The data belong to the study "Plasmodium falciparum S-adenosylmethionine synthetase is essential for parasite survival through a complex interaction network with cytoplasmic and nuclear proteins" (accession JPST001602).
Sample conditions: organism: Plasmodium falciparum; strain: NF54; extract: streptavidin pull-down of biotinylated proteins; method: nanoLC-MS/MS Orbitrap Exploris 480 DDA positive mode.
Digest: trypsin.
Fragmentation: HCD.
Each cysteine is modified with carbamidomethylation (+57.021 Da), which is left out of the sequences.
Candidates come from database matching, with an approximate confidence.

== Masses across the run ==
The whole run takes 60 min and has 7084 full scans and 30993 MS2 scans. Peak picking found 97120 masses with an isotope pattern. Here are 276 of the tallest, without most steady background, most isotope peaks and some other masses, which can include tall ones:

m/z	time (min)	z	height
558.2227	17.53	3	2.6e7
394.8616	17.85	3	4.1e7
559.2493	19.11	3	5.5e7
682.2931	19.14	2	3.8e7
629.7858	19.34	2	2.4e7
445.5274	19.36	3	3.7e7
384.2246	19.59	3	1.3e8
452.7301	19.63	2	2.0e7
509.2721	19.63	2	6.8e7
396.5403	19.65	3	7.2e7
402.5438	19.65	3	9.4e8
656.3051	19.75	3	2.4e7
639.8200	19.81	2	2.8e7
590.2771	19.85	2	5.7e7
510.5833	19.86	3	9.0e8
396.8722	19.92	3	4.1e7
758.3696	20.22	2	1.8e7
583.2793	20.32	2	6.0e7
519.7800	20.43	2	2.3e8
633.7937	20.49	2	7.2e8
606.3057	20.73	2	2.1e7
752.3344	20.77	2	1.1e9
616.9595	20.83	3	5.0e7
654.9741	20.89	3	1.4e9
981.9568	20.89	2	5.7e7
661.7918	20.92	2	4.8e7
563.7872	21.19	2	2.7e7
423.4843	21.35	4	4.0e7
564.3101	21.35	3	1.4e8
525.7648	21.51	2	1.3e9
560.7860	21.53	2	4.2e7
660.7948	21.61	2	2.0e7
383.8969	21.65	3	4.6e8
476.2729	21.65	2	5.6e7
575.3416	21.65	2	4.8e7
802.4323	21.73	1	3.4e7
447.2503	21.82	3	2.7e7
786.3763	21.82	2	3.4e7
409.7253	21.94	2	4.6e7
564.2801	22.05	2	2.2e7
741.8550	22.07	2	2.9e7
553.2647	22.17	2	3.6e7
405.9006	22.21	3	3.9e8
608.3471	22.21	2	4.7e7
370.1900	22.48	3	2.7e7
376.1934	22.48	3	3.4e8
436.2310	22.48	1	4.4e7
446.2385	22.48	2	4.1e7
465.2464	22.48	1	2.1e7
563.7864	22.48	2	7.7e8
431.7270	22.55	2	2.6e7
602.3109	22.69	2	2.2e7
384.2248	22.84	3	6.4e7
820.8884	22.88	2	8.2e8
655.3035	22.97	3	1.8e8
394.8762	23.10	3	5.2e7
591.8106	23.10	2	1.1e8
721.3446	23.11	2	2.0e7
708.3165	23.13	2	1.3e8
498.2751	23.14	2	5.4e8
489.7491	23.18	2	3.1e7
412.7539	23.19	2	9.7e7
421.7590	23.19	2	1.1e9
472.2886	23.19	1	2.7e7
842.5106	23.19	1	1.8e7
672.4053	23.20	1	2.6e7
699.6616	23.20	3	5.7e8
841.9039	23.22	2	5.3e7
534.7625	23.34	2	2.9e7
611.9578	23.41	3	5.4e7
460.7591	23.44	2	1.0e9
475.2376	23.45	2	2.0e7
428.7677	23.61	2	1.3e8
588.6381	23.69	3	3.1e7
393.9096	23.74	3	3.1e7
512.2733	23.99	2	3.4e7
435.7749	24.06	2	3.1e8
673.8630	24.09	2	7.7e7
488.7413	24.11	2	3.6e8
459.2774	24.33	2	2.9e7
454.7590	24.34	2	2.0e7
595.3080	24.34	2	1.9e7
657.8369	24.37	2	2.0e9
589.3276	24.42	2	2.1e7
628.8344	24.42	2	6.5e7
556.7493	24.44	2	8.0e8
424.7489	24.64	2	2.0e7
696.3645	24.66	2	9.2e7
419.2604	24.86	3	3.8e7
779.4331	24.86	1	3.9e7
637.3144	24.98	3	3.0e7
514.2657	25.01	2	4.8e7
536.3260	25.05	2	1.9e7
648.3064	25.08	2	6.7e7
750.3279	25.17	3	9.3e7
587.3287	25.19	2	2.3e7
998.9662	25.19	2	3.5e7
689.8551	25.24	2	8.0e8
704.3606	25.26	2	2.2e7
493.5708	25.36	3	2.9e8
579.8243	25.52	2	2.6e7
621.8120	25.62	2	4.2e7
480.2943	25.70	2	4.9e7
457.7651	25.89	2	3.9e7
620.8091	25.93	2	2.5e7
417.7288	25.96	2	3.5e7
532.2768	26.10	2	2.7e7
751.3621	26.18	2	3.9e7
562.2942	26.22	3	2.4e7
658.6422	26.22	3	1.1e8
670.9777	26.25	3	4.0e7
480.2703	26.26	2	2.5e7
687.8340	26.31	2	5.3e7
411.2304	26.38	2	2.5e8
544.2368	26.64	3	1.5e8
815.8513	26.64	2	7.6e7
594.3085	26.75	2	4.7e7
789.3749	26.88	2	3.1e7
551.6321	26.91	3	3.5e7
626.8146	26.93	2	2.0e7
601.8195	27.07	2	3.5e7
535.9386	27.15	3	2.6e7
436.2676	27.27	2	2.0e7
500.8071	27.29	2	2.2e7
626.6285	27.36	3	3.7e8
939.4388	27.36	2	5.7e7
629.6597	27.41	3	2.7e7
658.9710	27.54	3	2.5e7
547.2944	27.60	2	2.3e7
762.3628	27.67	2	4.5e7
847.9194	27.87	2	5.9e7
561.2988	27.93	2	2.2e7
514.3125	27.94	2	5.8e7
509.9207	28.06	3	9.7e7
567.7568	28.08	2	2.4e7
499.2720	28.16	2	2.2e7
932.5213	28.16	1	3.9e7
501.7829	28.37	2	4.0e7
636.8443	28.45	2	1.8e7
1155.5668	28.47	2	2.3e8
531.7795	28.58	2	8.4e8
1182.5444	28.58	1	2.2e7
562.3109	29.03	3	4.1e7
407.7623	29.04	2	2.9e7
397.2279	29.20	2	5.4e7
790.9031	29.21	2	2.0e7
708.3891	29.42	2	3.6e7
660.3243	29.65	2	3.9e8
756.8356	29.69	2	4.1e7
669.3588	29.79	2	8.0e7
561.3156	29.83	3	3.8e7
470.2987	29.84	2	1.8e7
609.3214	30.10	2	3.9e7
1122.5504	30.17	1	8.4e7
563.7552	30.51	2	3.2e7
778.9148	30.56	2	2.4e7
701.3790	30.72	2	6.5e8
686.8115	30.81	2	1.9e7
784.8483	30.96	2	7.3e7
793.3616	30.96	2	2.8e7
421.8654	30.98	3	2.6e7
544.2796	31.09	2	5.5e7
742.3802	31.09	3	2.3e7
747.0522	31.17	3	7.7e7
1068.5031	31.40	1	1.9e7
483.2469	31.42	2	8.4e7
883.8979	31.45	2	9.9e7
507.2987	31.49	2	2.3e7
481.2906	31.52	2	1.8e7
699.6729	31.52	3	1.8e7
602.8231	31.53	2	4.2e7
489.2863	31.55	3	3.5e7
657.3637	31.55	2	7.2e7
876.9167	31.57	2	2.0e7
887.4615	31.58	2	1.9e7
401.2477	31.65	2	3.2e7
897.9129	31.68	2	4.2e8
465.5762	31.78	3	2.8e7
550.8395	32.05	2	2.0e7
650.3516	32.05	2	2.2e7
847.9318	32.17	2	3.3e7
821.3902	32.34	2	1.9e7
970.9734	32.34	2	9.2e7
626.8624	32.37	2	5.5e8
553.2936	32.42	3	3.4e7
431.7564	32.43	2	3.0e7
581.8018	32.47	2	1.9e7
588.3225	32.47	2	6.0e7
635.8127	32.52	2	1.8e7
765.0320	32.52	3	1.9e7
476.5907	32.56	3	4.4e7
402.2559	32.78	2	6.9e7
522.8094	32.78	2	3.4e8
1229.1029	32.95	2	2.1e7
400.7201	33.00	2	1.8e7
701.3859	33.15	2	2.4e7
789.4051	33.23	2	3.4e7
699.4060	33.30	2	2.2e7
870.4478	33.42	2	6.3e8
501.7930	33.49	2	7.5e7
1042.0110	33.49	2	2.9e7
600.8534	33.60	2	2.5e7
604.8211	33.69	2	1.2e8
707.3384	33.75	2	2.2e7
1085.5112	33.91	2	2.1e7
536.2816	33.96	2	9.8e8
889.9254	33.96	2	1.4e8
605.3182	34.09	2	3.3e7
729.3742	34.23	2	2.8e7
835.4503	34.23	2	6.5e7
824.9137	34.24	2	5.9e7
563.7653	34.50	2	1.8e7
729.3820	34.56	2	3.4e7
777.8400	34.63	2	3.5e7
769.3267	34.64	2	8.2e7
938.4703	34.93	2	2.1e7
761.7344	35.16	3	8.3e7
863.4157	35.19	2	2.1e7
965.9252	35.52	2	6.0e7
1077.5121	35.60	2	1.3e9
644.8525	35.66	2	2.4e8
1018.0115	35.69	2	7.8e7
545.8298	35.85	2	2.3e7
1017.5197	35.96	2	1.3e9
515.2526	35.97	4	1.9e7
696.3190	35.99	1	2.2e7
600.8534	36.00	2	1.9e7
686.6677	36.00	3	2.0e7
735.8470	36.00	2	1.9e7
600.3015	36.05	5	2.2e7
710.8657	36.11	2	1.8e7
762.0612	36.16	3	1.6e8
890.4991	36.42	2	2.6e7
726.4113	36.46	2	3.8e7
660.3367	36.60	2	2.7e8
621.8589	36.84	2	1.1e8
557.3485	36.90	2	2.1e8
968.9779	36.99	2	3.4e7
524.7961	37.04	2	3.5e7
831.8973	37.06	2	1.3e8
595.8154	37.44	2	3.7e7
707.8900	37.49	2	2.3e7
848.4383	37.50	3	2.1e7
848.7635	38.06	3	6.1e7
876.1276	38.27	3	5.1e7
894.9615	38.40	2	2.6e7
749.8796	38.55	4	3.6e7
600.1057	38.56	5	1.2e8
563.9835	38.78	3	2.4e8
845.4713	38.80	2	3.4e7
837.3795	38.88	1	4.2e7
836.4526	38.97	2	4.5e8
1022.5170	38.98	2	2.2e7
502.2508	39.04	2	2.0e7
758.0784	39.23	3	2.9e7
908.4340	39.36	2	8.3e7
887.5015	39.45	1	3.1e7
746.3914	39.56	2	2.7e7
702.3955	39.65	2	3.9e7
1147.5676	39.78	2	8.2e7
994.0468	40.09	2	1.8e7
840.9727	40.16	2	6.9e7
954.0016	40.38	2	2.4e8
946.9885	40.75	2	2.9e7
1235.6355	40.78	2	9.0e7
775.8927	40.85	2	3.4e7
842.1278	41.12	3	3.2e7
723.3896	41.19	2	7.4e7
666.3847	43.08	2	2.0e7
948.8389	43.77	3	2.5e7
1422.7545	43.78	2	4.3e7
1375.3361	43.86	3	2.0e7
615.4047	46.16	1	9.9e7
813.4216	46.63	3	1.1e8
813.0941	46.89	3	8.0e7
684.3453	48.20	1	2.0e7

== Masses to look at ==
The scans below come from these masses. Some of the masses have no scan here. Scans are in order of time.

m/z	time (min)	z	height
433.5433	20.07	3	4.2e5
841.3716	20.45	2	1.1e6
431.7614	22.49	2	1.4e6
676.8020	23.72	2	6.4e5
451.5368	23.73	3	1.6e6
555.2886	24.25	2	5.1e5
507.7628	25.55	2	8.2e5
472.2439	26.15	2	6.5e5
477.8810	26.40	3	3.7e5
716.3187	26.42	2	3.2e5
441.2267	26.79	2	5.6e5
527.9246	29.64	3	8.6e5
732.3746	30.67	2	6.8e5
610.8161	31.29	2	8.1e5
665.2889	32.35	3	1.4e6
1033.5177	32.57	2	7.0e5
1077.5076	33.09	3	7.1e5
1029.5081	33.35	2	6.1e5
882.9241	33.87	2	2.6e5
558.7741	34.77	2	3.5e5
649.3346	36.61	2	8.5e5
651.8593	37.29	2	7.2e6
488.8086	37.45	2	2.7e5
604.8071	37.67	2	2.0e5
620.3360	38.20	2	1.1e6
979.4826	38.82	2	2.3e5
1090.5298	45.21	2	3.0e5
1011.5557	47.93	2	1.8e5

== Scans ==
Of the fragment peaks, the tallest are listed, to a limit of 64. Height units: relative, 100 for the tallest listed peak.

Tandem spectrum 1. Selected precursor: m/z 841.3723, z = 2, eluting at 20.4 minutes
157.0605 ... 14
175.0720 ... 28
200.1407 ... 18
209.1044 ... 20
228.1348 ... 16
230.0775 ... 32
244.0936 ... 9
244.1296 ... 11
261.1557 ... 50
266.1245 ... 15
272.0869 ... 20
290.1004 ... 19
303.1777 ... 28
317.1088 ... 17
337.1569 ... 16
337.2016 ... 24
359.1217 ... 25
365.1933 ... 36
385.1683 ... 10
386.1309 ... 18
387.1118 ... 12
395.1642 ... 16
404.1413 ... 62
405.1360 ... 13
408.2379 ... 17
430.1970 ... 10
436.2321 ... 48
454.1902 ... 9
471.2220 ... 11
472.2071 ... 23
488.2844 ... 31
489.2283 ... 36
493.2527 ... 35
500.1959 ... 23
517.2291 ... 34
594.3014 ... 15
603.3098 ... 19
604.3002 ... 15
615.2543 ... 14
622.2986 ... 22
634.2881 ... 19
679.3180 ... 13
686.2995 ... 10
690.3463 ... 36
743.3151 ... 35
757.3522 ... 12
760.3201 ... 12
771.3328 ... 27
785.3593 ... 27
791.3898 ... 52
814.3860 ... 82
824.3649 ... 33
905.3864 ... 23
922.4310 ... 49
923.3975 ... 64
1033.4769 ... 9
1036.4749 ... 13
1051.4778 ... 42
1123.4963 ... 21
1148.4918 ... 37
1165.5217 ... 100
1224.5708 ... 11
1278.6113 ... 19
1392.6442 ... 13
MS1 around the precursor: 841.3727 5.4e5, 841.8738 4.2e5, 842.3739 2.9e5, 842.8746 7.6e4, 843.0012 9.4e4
Fragment matches:
- 157.0605: b2-H2O
- 175.0720: b2
- 200.1407: NI-CO internal
- 228.1348: NI internal
- 230.0775: DN internal
- 244.0936: NE internal
- 244.1296: y2-NH3
- 261.1557: y2
- 272.0869: b3-H2O
- 290.1004: b3
- 317.1088: SDN internal
- 386.1309: b4-H2O
- 387.1118: b4-NH3
- 404.1413: b4
- 430.1970: SDNI internal
- 471.2220: NINE internal
- 488.2844: y4
- 500.1959: b5-NH3
- 517.2291: b5
- 603.3098: y5
- 690.3463: y6
- 760.3201: b7
- 791.3898: y7
- 922.4310: y8
- 1033.4769: y9-H2O
- 1051.4778: y9
- 1148.4918: y10-NH3
- 1165.5217: y10
- 1278.6113: y11
- 1392.6442: y12
Best hit: SSDNINEMTSDNINK (confident)

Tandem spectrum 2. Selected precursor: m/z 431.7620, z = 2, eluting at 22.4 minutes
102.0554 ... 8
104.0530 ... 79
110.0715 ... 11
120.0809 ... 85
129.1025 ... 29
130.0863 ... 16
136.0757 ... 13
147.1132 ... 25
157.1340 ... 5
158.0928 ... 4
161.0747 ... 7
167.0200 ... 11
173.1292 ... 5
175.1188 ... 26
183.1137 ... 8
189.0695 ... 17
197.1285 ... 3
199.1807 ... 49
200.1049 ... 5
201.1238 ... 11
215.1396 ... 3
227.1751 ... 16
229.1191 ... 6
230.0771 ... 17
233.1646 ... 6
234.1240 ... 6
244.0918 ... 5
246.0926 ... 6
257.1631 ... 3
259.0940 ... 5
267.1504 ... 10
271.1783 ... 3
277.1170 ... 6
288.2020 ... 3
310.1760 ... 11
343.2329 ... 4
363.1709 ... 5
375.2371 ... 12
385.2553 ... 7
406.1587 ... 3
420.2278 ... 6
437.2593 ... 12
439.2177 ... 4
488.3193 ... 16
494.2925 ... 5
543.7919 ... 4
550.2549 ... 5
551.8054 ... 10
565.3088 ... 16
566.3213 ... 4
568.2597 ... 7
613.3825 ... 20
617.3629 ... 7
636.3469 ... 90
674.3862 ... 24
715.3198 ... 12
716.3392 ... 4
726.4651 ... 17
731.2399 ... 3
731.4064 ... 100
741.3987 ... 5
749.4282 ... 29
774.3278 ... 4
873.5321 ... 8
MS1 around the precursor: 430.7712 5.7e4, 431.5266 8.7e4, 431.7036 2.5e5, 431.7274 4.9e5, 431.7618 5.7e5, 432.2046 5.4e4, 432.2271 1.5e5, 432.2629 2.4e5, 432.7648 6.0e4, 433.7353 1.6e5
Fragment matches:
- 136.0757: imm Y
- 158.0928: y1-NH3
- 175.1188: y1
- 199.1807: a2
- 227.1751: b2
- 257.1631: y2-NH3
- 420.2278: y3-NH3
- 565.3088: y4
- 636.3469: y5
- 749.4282: y6
Best hit: ILAQYVR (fairly confident)

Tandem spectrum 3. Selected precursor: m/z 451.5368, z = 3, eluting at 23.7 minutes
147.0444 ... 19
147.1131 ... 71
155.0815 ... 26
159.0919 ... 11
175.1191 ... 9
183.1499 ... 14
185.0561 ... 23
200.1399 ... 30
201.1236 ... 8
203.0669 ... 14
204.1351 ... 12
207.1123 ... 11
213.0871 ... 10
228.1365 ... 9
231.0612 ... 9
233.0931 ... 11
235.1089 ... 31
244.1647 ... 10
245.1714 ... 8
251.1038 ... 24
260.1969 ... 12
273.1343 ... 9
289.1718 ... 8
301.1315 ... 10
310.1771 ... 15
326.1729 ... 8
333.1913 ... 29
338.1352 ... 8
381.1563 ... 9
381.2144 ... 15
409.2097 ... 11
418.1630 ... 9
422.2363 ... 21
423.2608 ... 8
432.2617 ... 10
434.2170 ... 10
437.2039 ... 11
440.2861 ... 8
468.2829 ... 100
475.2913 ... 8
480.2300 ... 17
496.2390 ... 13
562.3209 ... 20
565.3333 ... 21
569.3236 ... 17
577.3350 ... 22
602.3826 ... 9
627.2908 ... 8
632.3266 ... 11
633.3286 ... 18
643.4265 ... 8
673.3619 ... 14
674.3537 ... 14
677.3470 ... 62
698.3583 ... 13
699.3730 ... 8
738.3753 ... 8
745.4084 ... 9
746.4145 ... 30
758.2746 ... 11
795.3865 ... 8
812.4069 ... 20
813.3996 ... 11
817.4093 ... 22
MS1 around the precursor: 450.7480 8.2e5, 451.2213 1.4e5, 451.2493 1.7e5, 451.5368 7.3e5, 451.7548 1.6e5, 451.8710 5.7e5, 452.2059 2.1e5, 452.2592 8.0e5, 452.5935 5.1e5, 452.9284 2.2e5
Fragment matches:
- 147.1131: y1
- 159.0919: imm W
- 251.1038: a2
- 333.1913: y2
- 432.2617: y3
- 569.3236: y4
- 698.3583: y5
- 795.3865: y6-NH3
- 812.4069: y6
Best hit: YDDFNEHVWK (confident)

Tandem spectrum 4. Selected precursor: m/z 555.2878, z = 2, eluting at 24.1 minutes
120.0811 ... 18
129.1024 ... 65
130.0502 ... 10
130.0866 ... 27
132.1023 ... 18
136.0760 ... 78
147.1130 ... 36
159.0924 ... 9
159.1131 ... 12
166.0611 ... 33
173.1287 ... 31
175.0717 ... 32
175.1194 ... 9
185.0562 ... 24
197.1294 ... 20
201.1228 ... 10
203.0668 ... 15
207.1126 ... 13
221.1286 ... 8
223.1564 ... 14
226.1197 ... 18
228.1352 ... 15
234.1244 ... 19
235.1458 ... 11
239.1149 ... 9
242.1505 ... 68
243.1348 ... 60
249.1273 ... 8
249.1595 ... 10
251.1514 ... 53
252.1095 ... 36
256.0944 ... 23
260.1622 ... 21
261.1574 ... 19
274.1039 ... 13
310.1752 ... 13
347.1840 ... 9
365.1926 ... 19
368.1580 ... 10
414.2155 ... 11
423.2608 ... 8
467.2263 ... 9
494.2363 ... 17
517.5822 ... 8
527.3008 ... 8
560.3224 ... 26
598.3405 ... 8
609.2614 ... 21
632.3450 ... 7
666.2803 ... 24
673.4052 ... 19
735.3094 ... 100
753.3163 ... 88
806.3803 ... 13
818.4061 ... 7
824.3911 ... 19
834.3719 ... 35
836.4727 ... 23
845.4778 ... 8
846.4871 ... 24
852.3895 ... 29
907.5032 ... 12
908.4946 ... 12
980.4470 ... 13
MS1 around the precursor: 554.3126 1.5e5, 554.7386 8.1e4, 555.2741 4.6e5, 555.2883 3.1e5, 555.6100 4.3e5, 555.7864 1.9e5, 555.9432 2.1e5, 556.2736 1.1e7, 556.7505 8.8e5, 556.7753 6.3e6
Fragment matches:
- 129.1024: y1-H2O
- 130.0866: y1-NH3
- 136.0760: imm Y
- 147.1130: y1
- 175.0717: a2
- 185.0562: b2-H2O
- 203.0668: b2
- 256.0944: b3-H2O
- 274.1039: b3
- 310.1752: y2
- 414.2155: YIH internal
- 423.2608: y3
- 527.3008: YIHL internal
- 560.3224: y4
- 673.4052: y5
- 836.4727: y6
- 907.5032: y7
Best hit: DSAYIHLYK (confident)

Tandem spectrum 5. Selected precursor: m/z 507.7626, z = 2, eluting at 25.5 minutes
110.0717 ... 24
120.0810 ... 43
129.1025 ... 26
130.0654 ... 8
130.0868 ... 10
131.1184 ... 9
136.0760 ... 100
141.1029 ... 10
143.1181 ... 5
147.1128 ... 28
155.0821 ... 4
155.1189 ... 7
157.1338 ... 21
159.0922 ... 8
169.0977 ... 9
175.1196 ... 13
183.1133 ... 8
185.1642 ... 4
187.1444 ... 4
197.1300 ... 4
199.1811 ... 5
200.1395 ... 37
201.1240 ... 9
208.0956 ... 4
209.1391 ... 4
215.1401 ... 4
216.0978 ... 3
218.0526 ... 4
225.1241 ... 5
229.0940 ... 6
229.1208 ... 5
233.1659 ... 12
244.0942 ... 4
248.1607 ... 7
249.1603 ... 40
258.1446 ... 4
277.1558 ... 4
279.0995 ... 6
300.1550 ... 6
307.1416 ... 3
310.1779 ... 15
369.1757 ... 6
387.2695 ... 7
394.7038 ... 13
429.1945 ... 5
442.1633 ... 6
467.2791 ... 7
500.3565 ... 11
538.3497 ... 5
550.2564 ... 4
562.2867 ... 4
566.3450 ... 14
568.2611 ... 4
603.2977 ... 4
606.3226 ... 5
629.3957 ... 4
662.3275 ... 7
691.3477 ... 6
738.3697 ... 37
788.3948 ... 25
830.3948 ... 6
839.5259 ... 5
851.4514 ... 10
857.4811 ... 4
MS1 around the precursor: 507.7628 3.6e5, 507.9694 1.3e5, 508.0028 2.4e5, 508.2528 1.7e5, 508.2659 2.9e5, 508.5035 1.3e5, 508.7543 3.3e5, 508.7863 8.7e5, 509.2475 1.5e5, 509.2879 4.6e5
Fragment matches:
- 129.1025: y1-H2O
- 130.0868: y1-NH3
- 136.0760: imm Y
- 147.1128: y1
- 249.1603: a2
- 277.1558: b2
- 300.1550: GIE internal
- 310.1779: y2
- 550.2564: y4-H2O
- 568.2611: y4
- 738.3697: y6
- 851.4514: y7
Best hit: YLGIEEYK (fairly confident)

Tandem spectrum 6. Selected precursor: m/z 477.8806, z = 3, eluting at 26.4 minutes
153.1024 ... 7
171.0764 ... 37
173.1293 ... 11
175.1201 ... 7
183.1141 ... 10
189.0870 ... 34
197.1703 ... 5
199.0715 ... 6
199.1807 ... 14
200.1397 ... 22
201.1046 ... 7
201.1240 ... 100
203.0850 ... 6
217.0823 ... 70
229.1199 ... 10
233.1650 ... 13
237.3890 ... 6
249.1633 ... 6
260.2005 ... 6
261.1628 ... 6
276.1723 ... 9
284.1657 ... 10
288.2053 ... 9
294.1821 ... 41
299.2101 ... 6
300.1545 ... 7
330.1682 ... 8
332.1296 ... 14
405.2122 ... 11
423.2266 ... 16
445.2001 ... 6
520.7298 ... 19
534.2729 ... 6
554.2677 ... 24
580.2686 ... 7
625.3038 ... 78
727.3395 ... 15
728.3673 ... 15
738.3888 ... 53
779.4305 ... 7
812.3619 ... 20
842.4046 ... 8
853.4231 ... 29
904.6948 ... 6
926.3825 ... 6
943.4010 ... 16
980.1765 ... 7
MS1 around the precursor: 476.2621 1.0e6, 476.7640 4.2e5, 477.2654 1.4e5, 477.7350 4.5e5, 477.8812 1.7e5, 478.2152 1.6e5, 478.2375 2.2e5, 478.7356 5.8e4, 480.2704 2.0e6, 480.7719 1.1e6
Fragment matches:
- 201.1240: a2
- 229.1199: b2
- 520.7298: y8++
- 534.2729: y4
- 812.3619: y6
- 926.3825: y7-NH3
- 943.4010: y7
Best hit: DIYPMDYYSHK (confident)
Apparently also in the isolation window: TDIAMEFK, 2+, precursor 477.73. Ions: b2 217.0823, y2 294.1821, b3 330.1682, y3 423.2266, y4 554.2677, y5 625.3038, y6 738.3888, y7 853.4231

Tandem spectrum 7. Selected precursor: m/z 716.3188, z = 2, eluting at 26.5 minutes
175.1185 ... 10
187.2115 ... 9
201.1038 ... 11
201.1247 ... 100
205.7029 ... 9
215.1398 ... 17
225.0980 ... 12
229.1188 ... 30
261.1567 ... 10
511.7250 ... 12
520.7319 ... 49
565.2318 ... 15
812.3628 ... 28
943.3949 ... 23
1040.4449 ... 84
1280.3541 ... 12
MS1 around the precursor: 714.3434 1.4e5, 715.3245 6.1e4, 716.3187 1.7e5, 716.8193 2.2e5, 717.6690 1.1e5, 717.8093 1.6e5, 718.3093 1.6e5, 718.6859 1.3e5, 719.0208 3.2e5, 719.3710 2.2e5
Same neutral mass as scan 6, at another charge and at about the same time. Shared peaks include scan 6's b2, y6, y7 and y8++.
Fragment matches:
- 201.1247: a2
- 225.0980: SH internal
- 229.1188: b2
- 511.7250: y8-H2O++
- 520.7319: y8++
- 812.3628: y6
- 943.3949: y7
- 1040.4449: y8
Best hit: DIYPMDYYSHK (fairly confident)

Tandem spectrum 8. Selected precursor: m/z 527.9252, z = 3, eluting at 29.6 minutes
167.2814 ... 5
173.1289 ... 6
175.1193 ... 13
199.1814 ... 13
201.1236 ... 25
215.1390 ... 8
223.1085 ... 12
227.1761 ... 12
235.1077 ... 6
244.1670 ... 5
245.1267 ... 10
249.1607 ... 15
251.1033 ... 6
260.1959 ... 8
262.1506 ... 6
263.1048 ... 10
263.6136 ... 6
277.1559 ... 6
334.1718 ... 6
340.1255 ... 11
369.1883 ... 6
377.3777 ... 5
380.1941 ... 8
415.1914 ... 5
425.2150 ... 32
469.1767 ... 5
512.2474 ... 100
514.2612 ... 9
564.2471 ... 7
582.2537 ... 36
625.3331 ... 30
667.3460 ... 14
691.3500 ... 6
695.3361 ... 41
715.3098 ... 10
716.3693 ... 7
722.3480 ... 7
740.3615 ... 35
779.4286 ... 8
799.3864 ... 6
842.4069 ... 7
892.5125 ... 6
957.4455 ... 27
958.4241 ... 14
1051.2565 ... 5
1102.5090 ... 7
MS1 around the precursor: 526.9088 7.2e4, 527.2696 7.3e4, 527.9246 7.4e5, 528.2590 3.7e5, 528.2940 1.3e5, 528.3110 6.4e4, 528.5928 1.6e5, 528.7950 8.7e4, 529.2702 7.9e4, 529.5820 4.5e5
Fragment matches:
- 173.1289: IS-CO internal
- 175.1193: y1
- 201.1236: IS internal
- 215.1390: a2
- 223.1085: SY-CO internal
- 235.1077: FD-CO internal
- 245.1267: y2-NH3
- 251.1033: SY internal
- 262.1506: y2
- 263.1048: FD internal
- 340.1255: HSD internal
- 380.1941: b3
- 425.2150: y3
- 512.2474: y4
- 564.2471: b5-H2O
- 582.2537: b5
- 625.3331: y5
- 667.3460: a6
- 695.3361: b6
- 722.3480: y6-H2O
- 740.3615: y6
- 842.4069: b7
Best hit: LEHSDIFDISYSR (confident)

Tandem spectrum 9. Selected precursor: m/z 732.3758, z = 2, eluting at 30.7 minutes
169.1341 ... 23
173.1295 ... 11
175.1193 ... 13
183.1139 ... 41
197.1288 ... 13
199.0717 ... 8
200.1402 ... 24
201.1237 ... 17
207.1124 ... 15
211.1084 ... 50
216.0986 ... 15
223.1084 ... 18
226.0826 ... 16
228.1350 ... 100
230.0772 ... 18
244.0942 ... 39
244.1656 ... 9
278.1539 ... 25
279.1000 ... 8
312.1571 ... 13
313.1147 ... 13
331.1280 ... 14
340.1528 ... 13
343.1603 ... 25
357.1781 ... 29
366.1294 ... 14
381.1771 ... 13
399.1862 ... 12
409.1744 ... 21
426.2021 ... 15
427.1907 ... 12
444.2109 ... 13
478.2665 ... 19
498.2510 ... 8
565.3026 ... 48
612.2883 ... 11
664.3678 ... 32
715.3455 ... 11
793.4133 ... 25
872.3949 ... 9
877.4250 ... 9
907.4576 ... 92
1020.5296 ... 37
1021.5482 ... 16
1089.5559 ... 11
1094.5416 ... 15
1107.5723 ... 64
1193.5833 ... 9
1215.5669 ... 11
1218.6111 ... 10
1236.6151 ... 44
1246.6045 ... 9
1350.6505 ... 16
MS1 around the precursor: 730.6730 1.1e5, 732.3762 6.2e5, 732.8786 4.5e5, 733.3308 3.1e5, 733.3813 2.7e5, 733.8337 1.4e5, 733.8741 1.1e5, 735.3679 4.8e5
Fragment matches:
- 173.1295: SL-CO internal
- 183.1139: SL-H2O internal
- 200.1402: a2
- 201.1237: SL internal
- 211.1084: b2-NH3
- 216.0986: NE-CO internal
- 226.0826: NE-H2O internal
- 228.1350: b2
- 244.0942: NE internal
- 278.1539: y2
- 313.1147: NES-H2O internal
- 331.1280: NES internal
- 340.1528: b3-NH3
- 343.1603: NEV internal
- 357.1781: b3
- 426.2021: b4-H2O
- 444.2109: b4
- 478.2665: y4
- 565.3026: y5
- 664.3678: y6
- 793.4133: y7
- 907.4576: y8
- 1020.5296: y9
- 1089.5559: y10-H2O
- 1107.5723: y10
- 1218.6111: y11-H2O
- 1236.6151: y11
- 1350.6505: y12
Best hit: LNESLNEVSSIMK (confident)

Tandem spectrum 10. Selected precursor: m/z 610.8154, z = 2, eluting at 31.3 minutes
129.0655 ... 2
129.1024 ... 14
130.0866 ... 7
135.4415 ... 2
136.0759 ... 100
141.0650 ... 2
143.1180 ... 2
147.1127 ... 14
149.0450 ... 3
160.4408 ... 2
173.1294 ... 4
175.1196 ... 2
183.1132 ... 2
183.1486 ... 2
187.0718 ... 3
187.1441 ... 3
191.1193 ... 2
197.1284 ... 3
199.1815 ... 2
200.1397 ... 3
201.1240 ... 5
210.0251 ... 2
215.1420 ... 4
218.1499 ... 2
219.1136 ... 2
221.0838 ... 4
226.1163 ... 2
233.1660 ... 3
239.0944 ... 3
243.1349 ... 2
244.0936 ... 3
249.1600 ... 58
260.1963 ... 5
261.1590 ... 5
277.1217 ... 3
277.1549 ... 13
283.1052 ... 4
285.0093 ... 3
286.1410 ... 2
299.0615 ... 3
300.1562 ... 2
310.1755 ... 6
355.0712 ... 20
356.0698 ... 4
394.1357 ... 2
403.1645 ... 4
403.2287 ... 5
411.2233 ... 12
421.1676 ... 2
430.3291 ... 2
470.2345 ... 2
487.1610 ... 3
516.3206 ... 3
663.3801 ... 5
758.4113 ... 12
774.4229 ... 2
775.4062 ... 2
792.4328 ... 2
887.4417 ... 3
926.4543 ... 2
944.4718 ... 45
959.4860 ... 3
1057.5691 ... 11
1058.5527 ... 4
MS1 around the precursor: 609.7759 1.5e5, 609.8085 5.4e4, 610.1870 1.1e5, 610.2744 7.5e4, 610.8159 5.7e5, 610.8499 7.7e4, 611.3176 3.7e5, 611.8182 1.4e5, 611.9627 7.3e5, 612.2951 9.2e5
Fragment matches:
- 129.1024: y1-H2O
- 130.0866: y1-NH3
- 136.0759: imm Y
- 147.1127: y1
- 173.1294: SI-CO internal
- 183.1132: SI-H2O internal
- 187.0718: GE internal
- 201.1240: SI internal
- 249.1600: a2
- 277.1549: b2
- 300.1562: LGE internal
- 310.1755: y2
- 411.2233: y3
- 758.4113: y6
- 887.4417: y7
- 926.4543: y8-H2O
- 944.4718: y8
Best hit: YLGEFSITYK (confident)

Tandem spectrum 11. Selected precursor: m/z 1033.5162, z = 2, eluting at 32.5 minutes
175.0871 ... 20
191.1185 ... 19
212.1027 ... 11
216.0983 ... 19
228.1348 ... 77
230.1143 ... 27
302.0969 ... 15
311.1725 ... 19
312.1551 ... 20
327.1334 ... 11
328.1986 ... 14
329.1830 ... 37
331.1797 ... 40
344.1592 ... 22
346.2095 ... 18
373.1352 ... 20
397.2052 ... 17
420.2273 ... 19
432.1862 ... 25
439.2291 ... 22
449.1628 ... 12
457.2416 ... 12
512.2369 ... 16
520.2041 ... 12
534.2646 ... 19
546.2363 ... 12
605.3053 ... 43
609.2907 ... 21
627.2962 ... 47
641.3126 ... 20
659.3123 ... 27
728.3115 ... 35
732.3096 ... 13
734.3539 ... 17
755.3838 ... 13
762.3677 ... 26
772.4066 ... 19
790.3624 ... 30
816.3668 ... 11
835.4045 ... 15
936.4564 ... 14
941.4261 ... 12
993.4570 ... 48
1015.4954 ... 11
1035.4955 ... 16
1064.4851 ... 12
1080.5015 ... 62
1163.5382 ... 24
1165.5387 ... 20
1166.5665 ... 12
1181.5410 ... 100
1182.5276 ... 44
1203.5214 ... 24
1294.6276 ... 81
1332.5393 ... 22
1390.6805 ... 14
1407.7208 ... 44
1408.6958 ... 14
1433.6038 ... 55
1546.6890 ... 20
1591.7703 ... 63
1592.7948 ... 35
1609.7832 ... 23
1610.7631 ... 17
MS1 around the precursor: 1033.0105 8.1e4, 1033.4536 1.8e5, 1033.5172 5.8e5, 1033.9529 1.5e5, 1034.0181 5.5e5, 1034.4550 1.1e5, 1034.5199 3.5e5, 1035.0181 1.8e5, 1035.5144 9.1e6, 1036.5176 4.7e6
Fragment matches: none made
Best hit: unidentified

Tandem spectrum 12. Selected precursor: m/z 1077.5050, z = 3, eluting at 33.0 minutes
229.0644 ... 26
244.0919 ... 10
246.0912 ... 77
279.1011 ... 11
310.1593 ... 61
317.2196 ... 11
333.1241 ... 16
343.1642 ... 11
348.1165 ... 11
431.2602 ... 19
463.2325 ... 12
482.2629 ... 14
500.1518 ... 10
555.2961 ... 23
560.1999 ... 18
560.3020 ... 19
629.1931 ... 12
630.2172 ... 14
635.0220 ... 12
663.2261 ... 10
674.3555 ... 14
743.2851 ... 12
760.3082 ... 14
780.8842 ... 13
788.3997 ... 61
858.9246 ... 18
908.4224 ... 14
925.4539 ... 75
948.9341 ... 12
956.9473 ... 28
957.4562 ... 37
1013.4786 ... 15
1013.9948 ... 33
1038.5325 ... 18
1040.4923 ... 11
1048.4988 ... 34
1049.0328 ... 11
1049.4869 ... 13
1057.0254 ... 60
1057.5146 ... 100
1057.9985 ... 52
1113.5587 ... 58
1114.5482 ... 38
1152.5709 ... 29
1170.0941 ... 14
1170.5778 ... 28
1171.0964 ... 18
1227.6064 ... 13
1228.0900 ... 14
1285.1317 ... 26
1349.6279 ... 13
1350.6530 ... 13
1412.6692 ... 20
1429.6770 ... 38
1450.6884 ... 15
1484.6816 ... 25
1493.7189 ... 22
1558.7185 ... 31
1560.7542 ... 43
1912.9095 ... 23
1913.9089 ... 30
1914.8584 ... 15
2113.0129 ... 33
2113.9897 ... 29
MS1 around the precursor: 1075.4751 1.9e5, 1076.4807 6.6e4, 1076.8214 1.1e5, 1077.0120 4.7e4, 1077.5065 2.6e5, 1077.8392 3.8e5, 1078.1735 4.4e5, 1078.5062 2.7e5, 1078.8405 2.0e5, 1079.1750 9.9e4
Fragment matches:
- 229.0644: b2-NH3
- 244.0919: NE internal
- 246.0912: b2
- 317.2196: y3
- 333.1241: b3
- 431.2602: y4
- 463.2325: y8++
- 555.2961: SLK(bio) internal
- 560.3020: y5
- 674.3555: y6
- 788.3997: y7
- 908.4224: y8-NH3
- 925.4539: y8
- 956.9473: y14++
- 957.4562: y14++ 13C
- 1013.4786: y15++
- 1038.5325: y9
- 1048.4988: y16-NH3++
- 1057.0254: y16++
- 1113.5587: y17++
- 1152.5709: y10
- 1170.0941: y18++
- 1227.6064: y19++
- 1412.6692: y12-NH3
- 1429.6770: y12
- 1484.6816: y24-NH3++
- 1558.7185: y13
- 1912.9095: y14
- 1913.9089: y14 13C
- 2113.0129: y16
Best hit: NMSSNENDIISLK(bio)ENYNIHNNENIGK (fairly confident)

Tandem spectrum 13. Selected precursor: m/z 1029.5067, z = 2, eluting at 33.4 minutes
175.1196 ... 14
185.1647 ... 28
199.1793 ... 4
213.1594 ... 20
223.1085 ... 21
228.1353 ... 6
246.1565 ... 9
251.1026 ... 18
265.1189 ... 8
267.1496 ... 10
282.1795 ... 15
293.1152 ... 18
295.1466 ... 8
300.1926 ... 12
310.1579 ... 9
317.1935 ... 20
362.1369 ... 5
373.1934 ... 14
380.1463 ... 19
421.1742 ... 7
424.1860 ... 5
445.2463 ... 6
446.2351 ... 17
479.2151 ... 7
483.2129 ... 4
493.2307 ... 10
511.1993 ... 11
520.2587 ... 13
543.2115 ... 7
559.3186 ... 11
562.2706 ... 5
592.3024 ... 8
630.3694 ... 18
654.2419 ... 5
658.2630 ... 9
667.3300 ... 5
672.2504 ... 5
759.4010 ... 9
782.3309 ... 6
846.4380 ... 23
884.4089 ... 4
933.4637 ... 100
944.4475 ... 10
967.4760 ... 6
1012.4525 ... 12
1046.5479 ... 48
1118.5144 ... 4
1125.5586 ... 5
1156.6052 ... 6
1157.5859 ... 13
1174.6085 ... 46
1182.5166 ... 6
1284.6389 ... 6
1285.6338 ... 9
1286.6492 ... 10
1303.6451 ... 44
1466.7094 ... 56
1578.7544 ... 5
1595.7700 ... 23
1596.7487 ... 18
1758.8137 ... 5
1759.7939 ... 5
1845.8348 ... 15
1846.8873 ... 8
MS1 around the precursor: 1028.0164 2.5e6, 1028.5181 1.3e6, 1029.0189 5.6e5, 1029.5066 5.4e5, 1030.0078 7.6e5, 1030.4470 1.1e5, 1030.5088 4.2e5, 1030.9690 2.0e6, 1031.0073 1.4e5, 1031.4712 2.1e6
Fragment matches:
- 175.1196: y1
- 185.1647: a2
- 213.1594: b2
- 223.1085: SY-CO internal
- 246.1565: y2
- 251.1026: SY internal
- 265.1189: YE-CO internal
- 282.1795: b3-H2O
- 293.1152: YE internal
- 300.1926: b3
- 317.1935: y3
- 362.1369: SYE-H2O internal
- 380.1463: SYE internal
- 421.1742: YEQ internal
- 445.2463: b4-H2O
- 446.2351: y4
- 479.2151: VSYE internal
- 543.2115: SYEY internal
- 559.3186: y5
- 592.3024: b5
- 630.3694: y6
- 759.4010: y7
- 846.4380: y8
- 884.4089: b7
- 933.4637: y9
- 1012.4525: b8
- 1046.5479: y10
- 1125.5586: b9
- 1156.6052: y11-H2O
- 1157.5859: y11-NH3
- 1174.6085: y11
- 1285.6338: y12-H2O
- 1303.6451: y12
- 1466.7094: y13
- 1578.7544: y14-NH3
- 1595.7700: y14
- 1758.8137: y15
- 1845.8348: y16
Best hit: LVSYEYEQISSEALEAAR (confident)

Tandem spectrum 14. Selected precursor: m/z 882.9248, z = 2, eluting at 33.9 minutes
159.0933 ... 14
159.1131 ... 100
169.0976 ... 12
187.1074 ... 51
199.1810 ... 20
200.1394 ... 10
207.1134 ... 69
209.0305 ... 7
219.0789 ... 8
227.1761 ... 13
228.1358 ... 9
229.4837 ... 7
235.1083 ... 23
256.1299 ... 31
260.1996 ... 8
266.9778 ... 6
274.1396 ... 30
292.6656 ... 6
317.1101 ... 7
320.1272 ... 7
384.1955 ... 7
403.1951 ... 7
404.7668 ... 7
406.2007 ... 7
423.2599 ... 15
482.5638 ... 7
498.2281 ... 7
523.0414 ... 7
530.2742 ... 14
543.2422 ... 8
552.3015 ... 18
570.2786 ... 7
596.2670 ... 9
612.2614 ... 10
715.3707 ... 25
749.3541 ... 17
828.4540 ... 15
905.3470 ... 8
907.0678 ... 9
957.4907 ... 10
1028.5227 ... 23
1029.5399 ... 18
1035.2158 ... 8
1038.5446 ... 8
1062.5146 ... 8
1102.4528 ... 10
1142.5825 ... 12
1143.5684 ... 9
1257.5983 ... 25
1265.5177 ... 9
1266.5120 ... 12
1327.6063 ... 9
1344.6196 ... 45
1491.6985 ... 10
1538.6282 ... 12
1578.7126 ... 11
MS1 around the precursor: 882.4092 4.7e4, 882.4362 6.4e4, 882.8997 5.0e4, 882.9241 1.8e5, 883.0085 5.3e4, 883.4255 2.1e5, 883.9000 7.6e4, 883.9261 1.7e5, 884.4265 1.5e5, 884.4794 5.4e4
Fragment matches:
- 159.1131: a2
- 169.0976: b2-H2O
- 187.1074: b2
- 207.1134: SF-CO internal
- 235.1083: SF internal
- 256.1299: b3-H2O
- 260.1996: y2
- 274.1396: b3
- 317.1101: SNN(deam) internal
- 403.1951: b4-H2O
- 423.2599: y3
- 552.3015: y4
- 715.3707: y5
- 828.4540: y6
- 957.4907: y7
- 1028.5227: y8
- 1143.5684: y9
- 1257.5983: y10
- 1327.6063: y11-NH3
- 1344.6196: y11
- 1491.6985: y12
- 1578.7126: y13
Best hit: SVSFSNN(deam)AELYEYIK (tentative); alternatively SVSFSN(deam)NAELYEYIK (tentative)
These differ only in where the modification sits.

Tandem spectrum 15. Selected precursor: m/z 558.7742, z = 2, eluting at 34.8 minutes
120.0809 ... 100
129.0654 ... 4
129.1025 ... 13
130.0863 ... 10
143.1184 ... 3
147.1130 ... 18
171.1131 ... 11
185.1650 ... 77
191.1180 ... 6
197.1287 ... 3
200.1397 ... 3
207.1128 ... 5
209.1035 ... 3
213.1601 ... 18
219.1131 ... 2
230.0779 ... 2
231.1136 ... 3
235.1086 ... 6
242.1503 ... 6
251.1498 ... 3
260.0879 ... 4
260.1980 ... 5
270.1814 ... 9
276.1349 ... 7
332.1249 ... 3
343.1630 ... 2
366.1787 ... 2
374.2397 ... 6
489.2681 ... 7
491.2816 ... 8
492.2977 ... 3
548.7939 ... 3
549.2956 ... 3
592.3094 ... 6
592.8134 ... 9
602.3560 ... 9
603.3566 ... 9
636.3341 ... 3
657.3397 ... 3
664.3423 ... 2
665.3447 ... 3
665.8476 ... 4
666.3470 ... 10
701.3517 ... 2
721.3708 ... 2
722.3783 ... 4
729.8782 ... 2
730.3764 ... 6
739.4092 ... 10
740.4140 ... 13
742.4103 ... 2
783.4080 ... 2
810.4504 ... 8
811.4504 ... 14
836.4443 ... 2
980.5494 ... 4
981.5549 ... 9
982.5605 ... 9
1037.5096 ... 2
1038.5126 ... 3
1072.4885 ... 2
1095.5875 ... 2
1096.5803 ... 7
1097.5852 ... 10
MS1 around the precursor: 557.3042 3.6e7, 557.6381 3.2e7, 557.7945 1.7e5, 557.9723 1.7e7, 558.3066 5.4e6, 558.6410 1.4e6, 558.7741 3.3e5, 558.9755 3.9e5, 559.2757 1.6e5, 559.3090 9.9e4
Fragment matches:
- 120.0809: imm F
- 129.1025: y1-H2O
- 130.0863: y1-NH3
- 147.1130: y1
- 260.1980: y2
- 343.1630: DNL internal
- 374.2397: y3
- 489.2681: y4
- 636.3341: y5
- 783.4080: y6
Best hit: GEFFFDNLK (confident)

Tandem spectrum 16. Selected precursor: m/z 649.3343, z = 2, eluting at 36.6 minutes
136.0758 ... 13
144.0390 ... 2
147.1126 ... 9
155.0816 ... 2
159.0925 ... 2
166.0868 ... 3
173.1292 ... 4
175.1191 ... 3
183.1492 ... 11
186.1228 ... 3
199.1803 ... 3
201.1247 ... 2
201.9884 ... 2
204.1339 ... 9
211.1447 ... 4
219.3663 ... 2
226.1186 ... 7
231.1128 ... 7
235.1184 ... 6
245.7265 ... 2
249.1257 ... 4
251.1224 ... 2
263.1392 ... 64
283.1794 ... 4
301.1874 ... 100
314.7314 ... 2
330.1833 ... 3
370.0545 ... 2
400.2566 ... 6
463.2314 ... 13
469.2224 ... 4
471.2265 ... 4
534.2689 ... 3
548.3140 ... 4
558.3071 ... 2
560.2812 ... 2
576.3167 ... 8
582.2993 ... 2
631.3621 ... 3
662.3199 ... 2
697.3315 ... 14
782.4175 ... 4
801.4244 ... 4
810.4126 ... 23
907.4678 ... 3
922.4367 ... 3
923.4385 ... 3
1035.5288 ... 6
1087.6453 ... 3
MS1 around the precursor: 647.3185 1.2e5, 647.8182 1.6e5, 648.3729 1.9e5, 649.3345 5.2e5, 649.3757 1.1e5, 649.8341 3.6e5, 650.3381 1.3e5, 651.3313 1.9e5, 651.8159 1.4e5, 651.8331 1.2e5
Fragment matches:
- 136.0758: imm Y
- 166.0868: y1
- 263.1392: y2
- 463.2314: PHLD internal
- 469.2224: b4
- 471.2265: y4-NH3
- 576.3167: PHLDI internal
- 582.2993: b5
- 697.3315: b6
- 782.4175: a7
- 810.4126: b7
- 907.4678: b8
- 1035.5288: b9
Best hit: YAPHLDIPQPF (confident)

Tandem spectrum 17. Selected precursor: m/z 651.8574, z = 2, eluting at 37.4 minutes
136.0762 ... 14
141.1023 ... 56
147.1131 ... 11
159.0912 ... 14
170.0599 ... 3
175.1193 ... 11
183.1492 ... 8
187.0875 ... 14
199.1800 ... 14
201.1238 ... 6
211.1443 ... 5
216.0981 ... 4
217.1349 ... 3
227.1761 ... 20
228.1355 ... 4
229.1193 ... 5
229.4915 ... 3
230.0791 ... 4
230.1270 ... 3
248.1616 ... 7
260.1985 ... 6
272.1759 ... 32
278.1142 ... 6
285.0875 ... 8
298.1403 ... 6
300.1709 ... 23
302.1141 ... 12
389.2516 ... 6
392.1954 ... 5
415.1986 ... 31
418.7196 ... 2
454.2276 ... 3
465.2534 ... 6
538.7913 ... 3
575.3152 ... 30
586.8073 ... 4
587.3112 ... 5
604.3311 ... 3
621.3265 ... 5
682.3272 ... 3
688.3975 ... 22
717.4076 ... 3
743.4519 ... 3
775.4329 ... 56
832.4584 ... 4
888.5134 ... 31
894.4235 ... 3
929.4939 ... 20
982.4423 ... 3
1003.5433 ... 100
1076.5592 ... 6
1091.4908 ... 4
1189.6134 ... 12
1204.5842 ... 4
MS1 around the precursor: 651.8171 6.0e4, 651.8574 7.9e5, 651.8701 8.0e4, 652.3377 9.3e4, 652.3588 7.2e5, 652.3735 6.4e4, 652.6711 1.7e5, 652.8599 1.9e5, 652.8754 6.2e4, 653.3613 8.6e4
Fragment matches:
- 159.0912: imm W
- 175.1193: y1
- 201.1238: LS internal
- 229.1193: DL internal
- 272.1759: a2
- 300.1709: b2
- 302.1141: WD internal
- 389.2516: y3
- 415.1986: b3
- 575.3152: y5
- 586.8073: y10-NH3++
- 587.3112: y10-NH3++ 13C
- 688.3975: y6
- 775.4329: y7
- 888.5134: y8
- 1003.5433: y9
- 1189.6134: y10
Best hit: LWDLSLGETIR (confident)

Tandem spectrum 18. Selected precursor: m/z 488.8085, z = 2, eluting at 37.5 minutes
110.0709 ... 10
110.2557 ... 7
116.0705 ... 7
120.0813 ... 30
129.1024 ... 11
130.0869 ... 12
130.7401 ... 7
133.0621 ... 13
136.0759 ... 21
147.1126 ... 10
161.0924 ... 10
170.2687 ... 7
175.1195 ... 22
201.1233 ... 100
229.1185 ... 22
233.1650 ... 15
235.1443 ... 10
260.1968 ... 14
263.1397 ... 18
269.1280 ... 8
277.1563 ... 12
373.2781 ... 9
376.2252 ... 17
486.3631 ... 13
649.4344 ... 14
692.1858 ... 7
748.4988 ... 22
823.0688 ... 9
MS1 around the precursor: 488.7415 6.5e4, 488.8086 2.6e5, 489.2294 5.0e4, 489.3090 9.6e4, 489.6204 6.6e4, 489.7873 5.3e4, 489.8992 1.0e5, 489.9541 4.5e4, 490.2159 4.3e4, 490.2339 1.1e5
Fragment matches:
- 129.1024: y1-H2O
- 130.0869: y1-NH3
- 136.0759: imm Y
- 147.1126: y1
- 201.1233: a2
- 229.1185: b2
- 235.1443: VY-CO internal
- 260.1968: y2
- 263.1397: VY internal
- 277.1563: YI internal
- 373.2781: y3
- 376.2252: IVY internal
- 486.3631: y4
- 649.4344: y5
- 748.4988: y6
Best hit: DIVYIILK (confident)

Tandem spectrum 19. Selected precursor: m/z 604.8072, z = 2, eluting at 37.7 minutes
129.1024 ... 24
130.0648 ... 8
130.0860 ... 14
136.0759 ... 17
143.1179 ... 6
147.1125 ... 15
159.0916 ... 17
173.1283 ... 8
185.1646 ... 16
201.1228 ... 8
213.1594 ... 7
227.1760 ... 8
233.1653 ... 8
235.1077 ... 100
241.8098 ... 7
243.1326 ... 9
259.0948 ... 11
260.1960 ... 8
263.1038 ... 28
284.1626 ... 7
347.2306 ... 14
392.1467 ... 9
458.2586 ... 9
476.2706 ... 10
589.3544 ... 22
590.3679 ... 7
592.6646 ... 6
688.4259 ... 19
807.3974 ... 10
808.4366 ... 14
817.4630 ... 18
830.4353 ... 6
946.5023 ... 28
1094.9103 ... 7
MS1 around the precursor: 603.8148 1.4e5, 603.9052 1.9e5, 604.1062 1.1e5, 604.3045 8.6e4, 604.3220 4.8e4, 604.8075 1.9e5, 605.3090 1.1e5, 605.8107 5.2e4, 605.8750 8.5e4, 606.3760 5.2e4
Fragment matches:
- 129.1024: y1-H2O
- 130.0860: y1-NH3
- 147.1125: y1
- 173.1283: SL-CO internal
- 185.1646: VI-CO internal
- 201.1228: SL internal
- 213.1594: VI internal
- 235.1077: a2
- 243.1326: IE internal
- 260.1960: y2
- 263.1038: b2
- 347.2306: y3
- 392.1467: b3
- 458.2586: y4-H2O
- 476.2706: y4
- 589.3544: y5
- 688.4259: y6
- 817.4630: y7
- 946.5023: y8
Best hit: DFEEVIESLK (confident)

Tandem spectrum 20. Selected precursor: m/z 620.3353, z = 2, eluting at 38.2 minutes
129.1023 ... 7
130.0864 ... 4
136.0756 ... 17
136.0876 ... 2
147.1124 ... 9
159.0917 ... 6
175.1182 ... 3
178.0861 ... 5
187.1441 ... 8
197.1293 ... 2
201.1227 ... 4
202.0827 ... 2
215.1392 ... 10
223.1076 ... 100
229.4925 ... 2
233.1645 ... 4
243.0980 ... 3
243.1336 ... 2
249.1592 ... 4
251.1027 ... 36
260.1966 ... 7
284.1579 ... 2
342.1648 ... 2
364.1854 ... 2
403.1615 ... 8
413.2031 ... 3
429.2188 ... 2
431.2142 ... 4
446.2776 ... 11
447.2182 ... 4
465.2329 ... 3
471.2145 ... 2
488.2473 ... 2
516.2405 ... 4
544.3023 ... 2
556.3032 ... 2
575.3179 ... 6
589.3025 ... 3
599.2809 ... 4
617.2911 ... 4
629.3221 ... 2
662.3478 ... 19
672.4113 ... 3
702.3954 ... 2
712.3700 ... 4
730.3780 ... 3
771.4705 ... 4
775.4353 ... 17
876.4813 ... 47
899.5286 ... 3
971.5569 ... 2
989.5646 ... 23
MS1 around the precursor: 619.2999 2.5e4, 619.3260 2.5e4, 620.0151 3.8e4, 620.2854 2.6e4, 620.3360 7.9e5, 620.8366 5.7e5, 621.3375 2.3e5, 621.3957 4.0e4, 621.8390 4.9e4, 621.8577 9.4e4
Fragment matches:
- 129.1023: y1-H2O
- 130.0864: y1-NH3
- 136.0756: imm Y
- 147.1124: y1
- 159.0917: imm W
- 187.1441: IT-CO internal
- 197.1293: IT-H2O internal
- 201.1227: LS internal
- 215.1392: IT internal
- 223.1076: a2
- 251.1027: b2
- 260.1966: y2
- 364.1854: b3
- 403.1615: SEW internal
- 431.2142: TLSE internal
- 446.2776: y3
- 447.2182: b4-H2O
- 465.2329: b4
- 516.2405: LSEW internal
- 575.3179: y4
- 662.3478: y5
- 775.4353: y6
- 876.4813: y7
- 971.5569: y8-H2O
- 989.5646: y8
Best hit: SYITLSEWLK (confident)

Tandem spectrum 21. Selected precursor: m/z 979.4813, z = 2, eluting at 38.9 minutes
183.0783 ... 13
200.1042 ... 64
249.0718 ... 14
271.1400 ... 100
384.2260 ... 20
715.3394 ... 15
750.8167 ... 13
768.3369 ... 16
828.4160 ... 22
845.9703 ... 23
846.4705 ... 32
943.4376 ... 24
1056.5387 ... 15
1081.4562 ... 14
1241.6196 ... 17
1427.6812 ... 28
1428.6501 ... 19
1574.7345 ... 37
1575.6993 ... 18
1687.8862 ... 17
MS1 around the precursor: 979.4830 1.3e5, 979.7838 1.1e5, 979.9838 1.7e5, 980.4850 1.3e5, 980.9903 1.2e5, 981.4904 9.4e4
Fragment matches:
- 183.0783: b2-NH3
- 200.1042: b2
- 271.1400: b3
- 384.2260: b4
- 715.3394: y5
- 828.4160: y6
- 943.4376: y7
- 1056.5387: y8
- 1241.6196: y10
- 1427.6812: y12
- 1574.7345: y13
Best hit: AQAIFGEANLDLYEEFK (confident)

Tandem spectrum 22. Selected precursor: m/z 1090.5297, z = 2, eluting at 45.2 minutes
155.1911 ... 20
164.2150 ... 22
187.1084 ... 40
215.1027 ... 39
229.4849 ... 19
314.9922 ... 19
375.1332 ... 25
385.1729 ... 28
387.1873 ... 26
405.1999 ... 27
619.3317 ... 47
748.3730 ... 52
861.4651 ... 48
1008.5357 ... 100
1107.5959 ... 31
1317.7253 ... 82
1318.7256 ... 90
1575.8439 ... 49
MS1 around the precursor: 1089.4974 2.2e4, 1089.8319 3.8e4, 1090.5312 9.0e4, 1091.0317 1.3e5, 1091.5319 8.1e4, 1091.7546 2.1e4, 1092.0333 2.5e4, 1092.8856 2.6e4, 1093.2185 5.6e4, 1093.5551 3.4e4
Fragment matches:
- 187.1084: a2
- 215.1027: b2
- 375.1332: b3
- 387.1873: y3-H2O
- 405.1999: y3
- 619.3317: y5
- 748.3730: y6
- 861.4651: y7
- 1008.5357: y8
- 1107.5959: y9
- 1317.7253: y11
- 1318.7256: y11 13C
- 1575.8439: y14
Best hit: DVCTEGSNPLVFLETIEEK (confident)

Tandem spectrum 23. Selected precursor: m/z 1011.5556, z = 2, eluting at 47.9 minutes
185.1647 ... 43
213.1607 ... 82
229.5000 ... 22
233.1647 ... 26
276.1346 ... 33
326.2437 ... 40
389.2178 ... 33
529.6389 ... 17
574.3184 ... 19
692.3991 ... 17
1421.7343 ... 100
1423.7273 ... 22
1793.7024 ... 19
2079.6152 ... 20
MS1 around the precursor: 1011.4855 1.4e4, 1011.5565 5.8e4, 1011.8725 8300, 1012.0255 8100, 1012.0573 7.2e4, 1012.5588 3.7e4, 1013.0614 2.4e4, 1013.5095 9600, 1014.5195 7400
Fragment matches:
- 185.1647: a2
- 213.1607: b2
- 276.1346: FQ internal
- 326.2437: b3
- 389.2178: IFQ internal
- 692.3991: y6
- 1421.7343: y12
Best hit: LVIFQPFENEIIEGFVK (fairly confident)

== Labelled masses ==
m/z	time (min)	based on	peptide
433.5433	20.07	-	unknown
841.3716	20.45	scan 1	SSDNINEMTSDNINK
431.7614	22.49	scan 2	ILAQYVR
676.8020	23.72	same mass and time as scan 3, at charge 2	YDDFNEHVWK
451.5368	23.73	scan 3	YDDFNEHVWK
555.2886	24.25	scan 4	DSAYIHLYK
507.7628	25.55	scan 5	YLGIEEYK
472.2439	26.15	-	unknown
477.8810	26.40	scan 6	DIYPMDYYSHK
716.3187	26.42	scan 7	DIYPMDYYSHK
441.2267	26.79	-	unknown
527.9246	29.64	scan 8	LEHSDIFDISYSR
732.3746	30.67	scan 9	LNESLNEVSSIMK
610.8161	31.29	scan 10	YLGEFSITYK
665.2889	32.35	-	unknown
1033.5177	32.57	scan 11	unknown
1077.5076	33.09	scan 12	NMSSNENDIISLK(bio)ENYNIHNNENIGK
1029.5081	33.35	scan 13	LVSYEYEQISSEALEAAR
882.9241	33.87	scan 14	SVSFSNN(deam)AELYEYIK (site uncertain)
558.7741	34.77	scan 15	GEFFFDNLK
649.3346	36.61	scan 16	YAPHLDIPQPF
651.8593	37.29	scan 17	LWDLSLGETIR
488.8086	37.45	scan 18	DIVYIILK
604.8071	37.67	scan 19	DFEEVIESLK
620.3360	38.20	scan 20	SYITLSEWLK
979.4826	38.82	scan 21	AQAIFGEANLDLYEEFK
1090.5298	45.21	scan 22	DVCTEGSNPLVFLETIEEK
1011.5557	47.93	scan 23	LVIFQPFENEIIEGFVK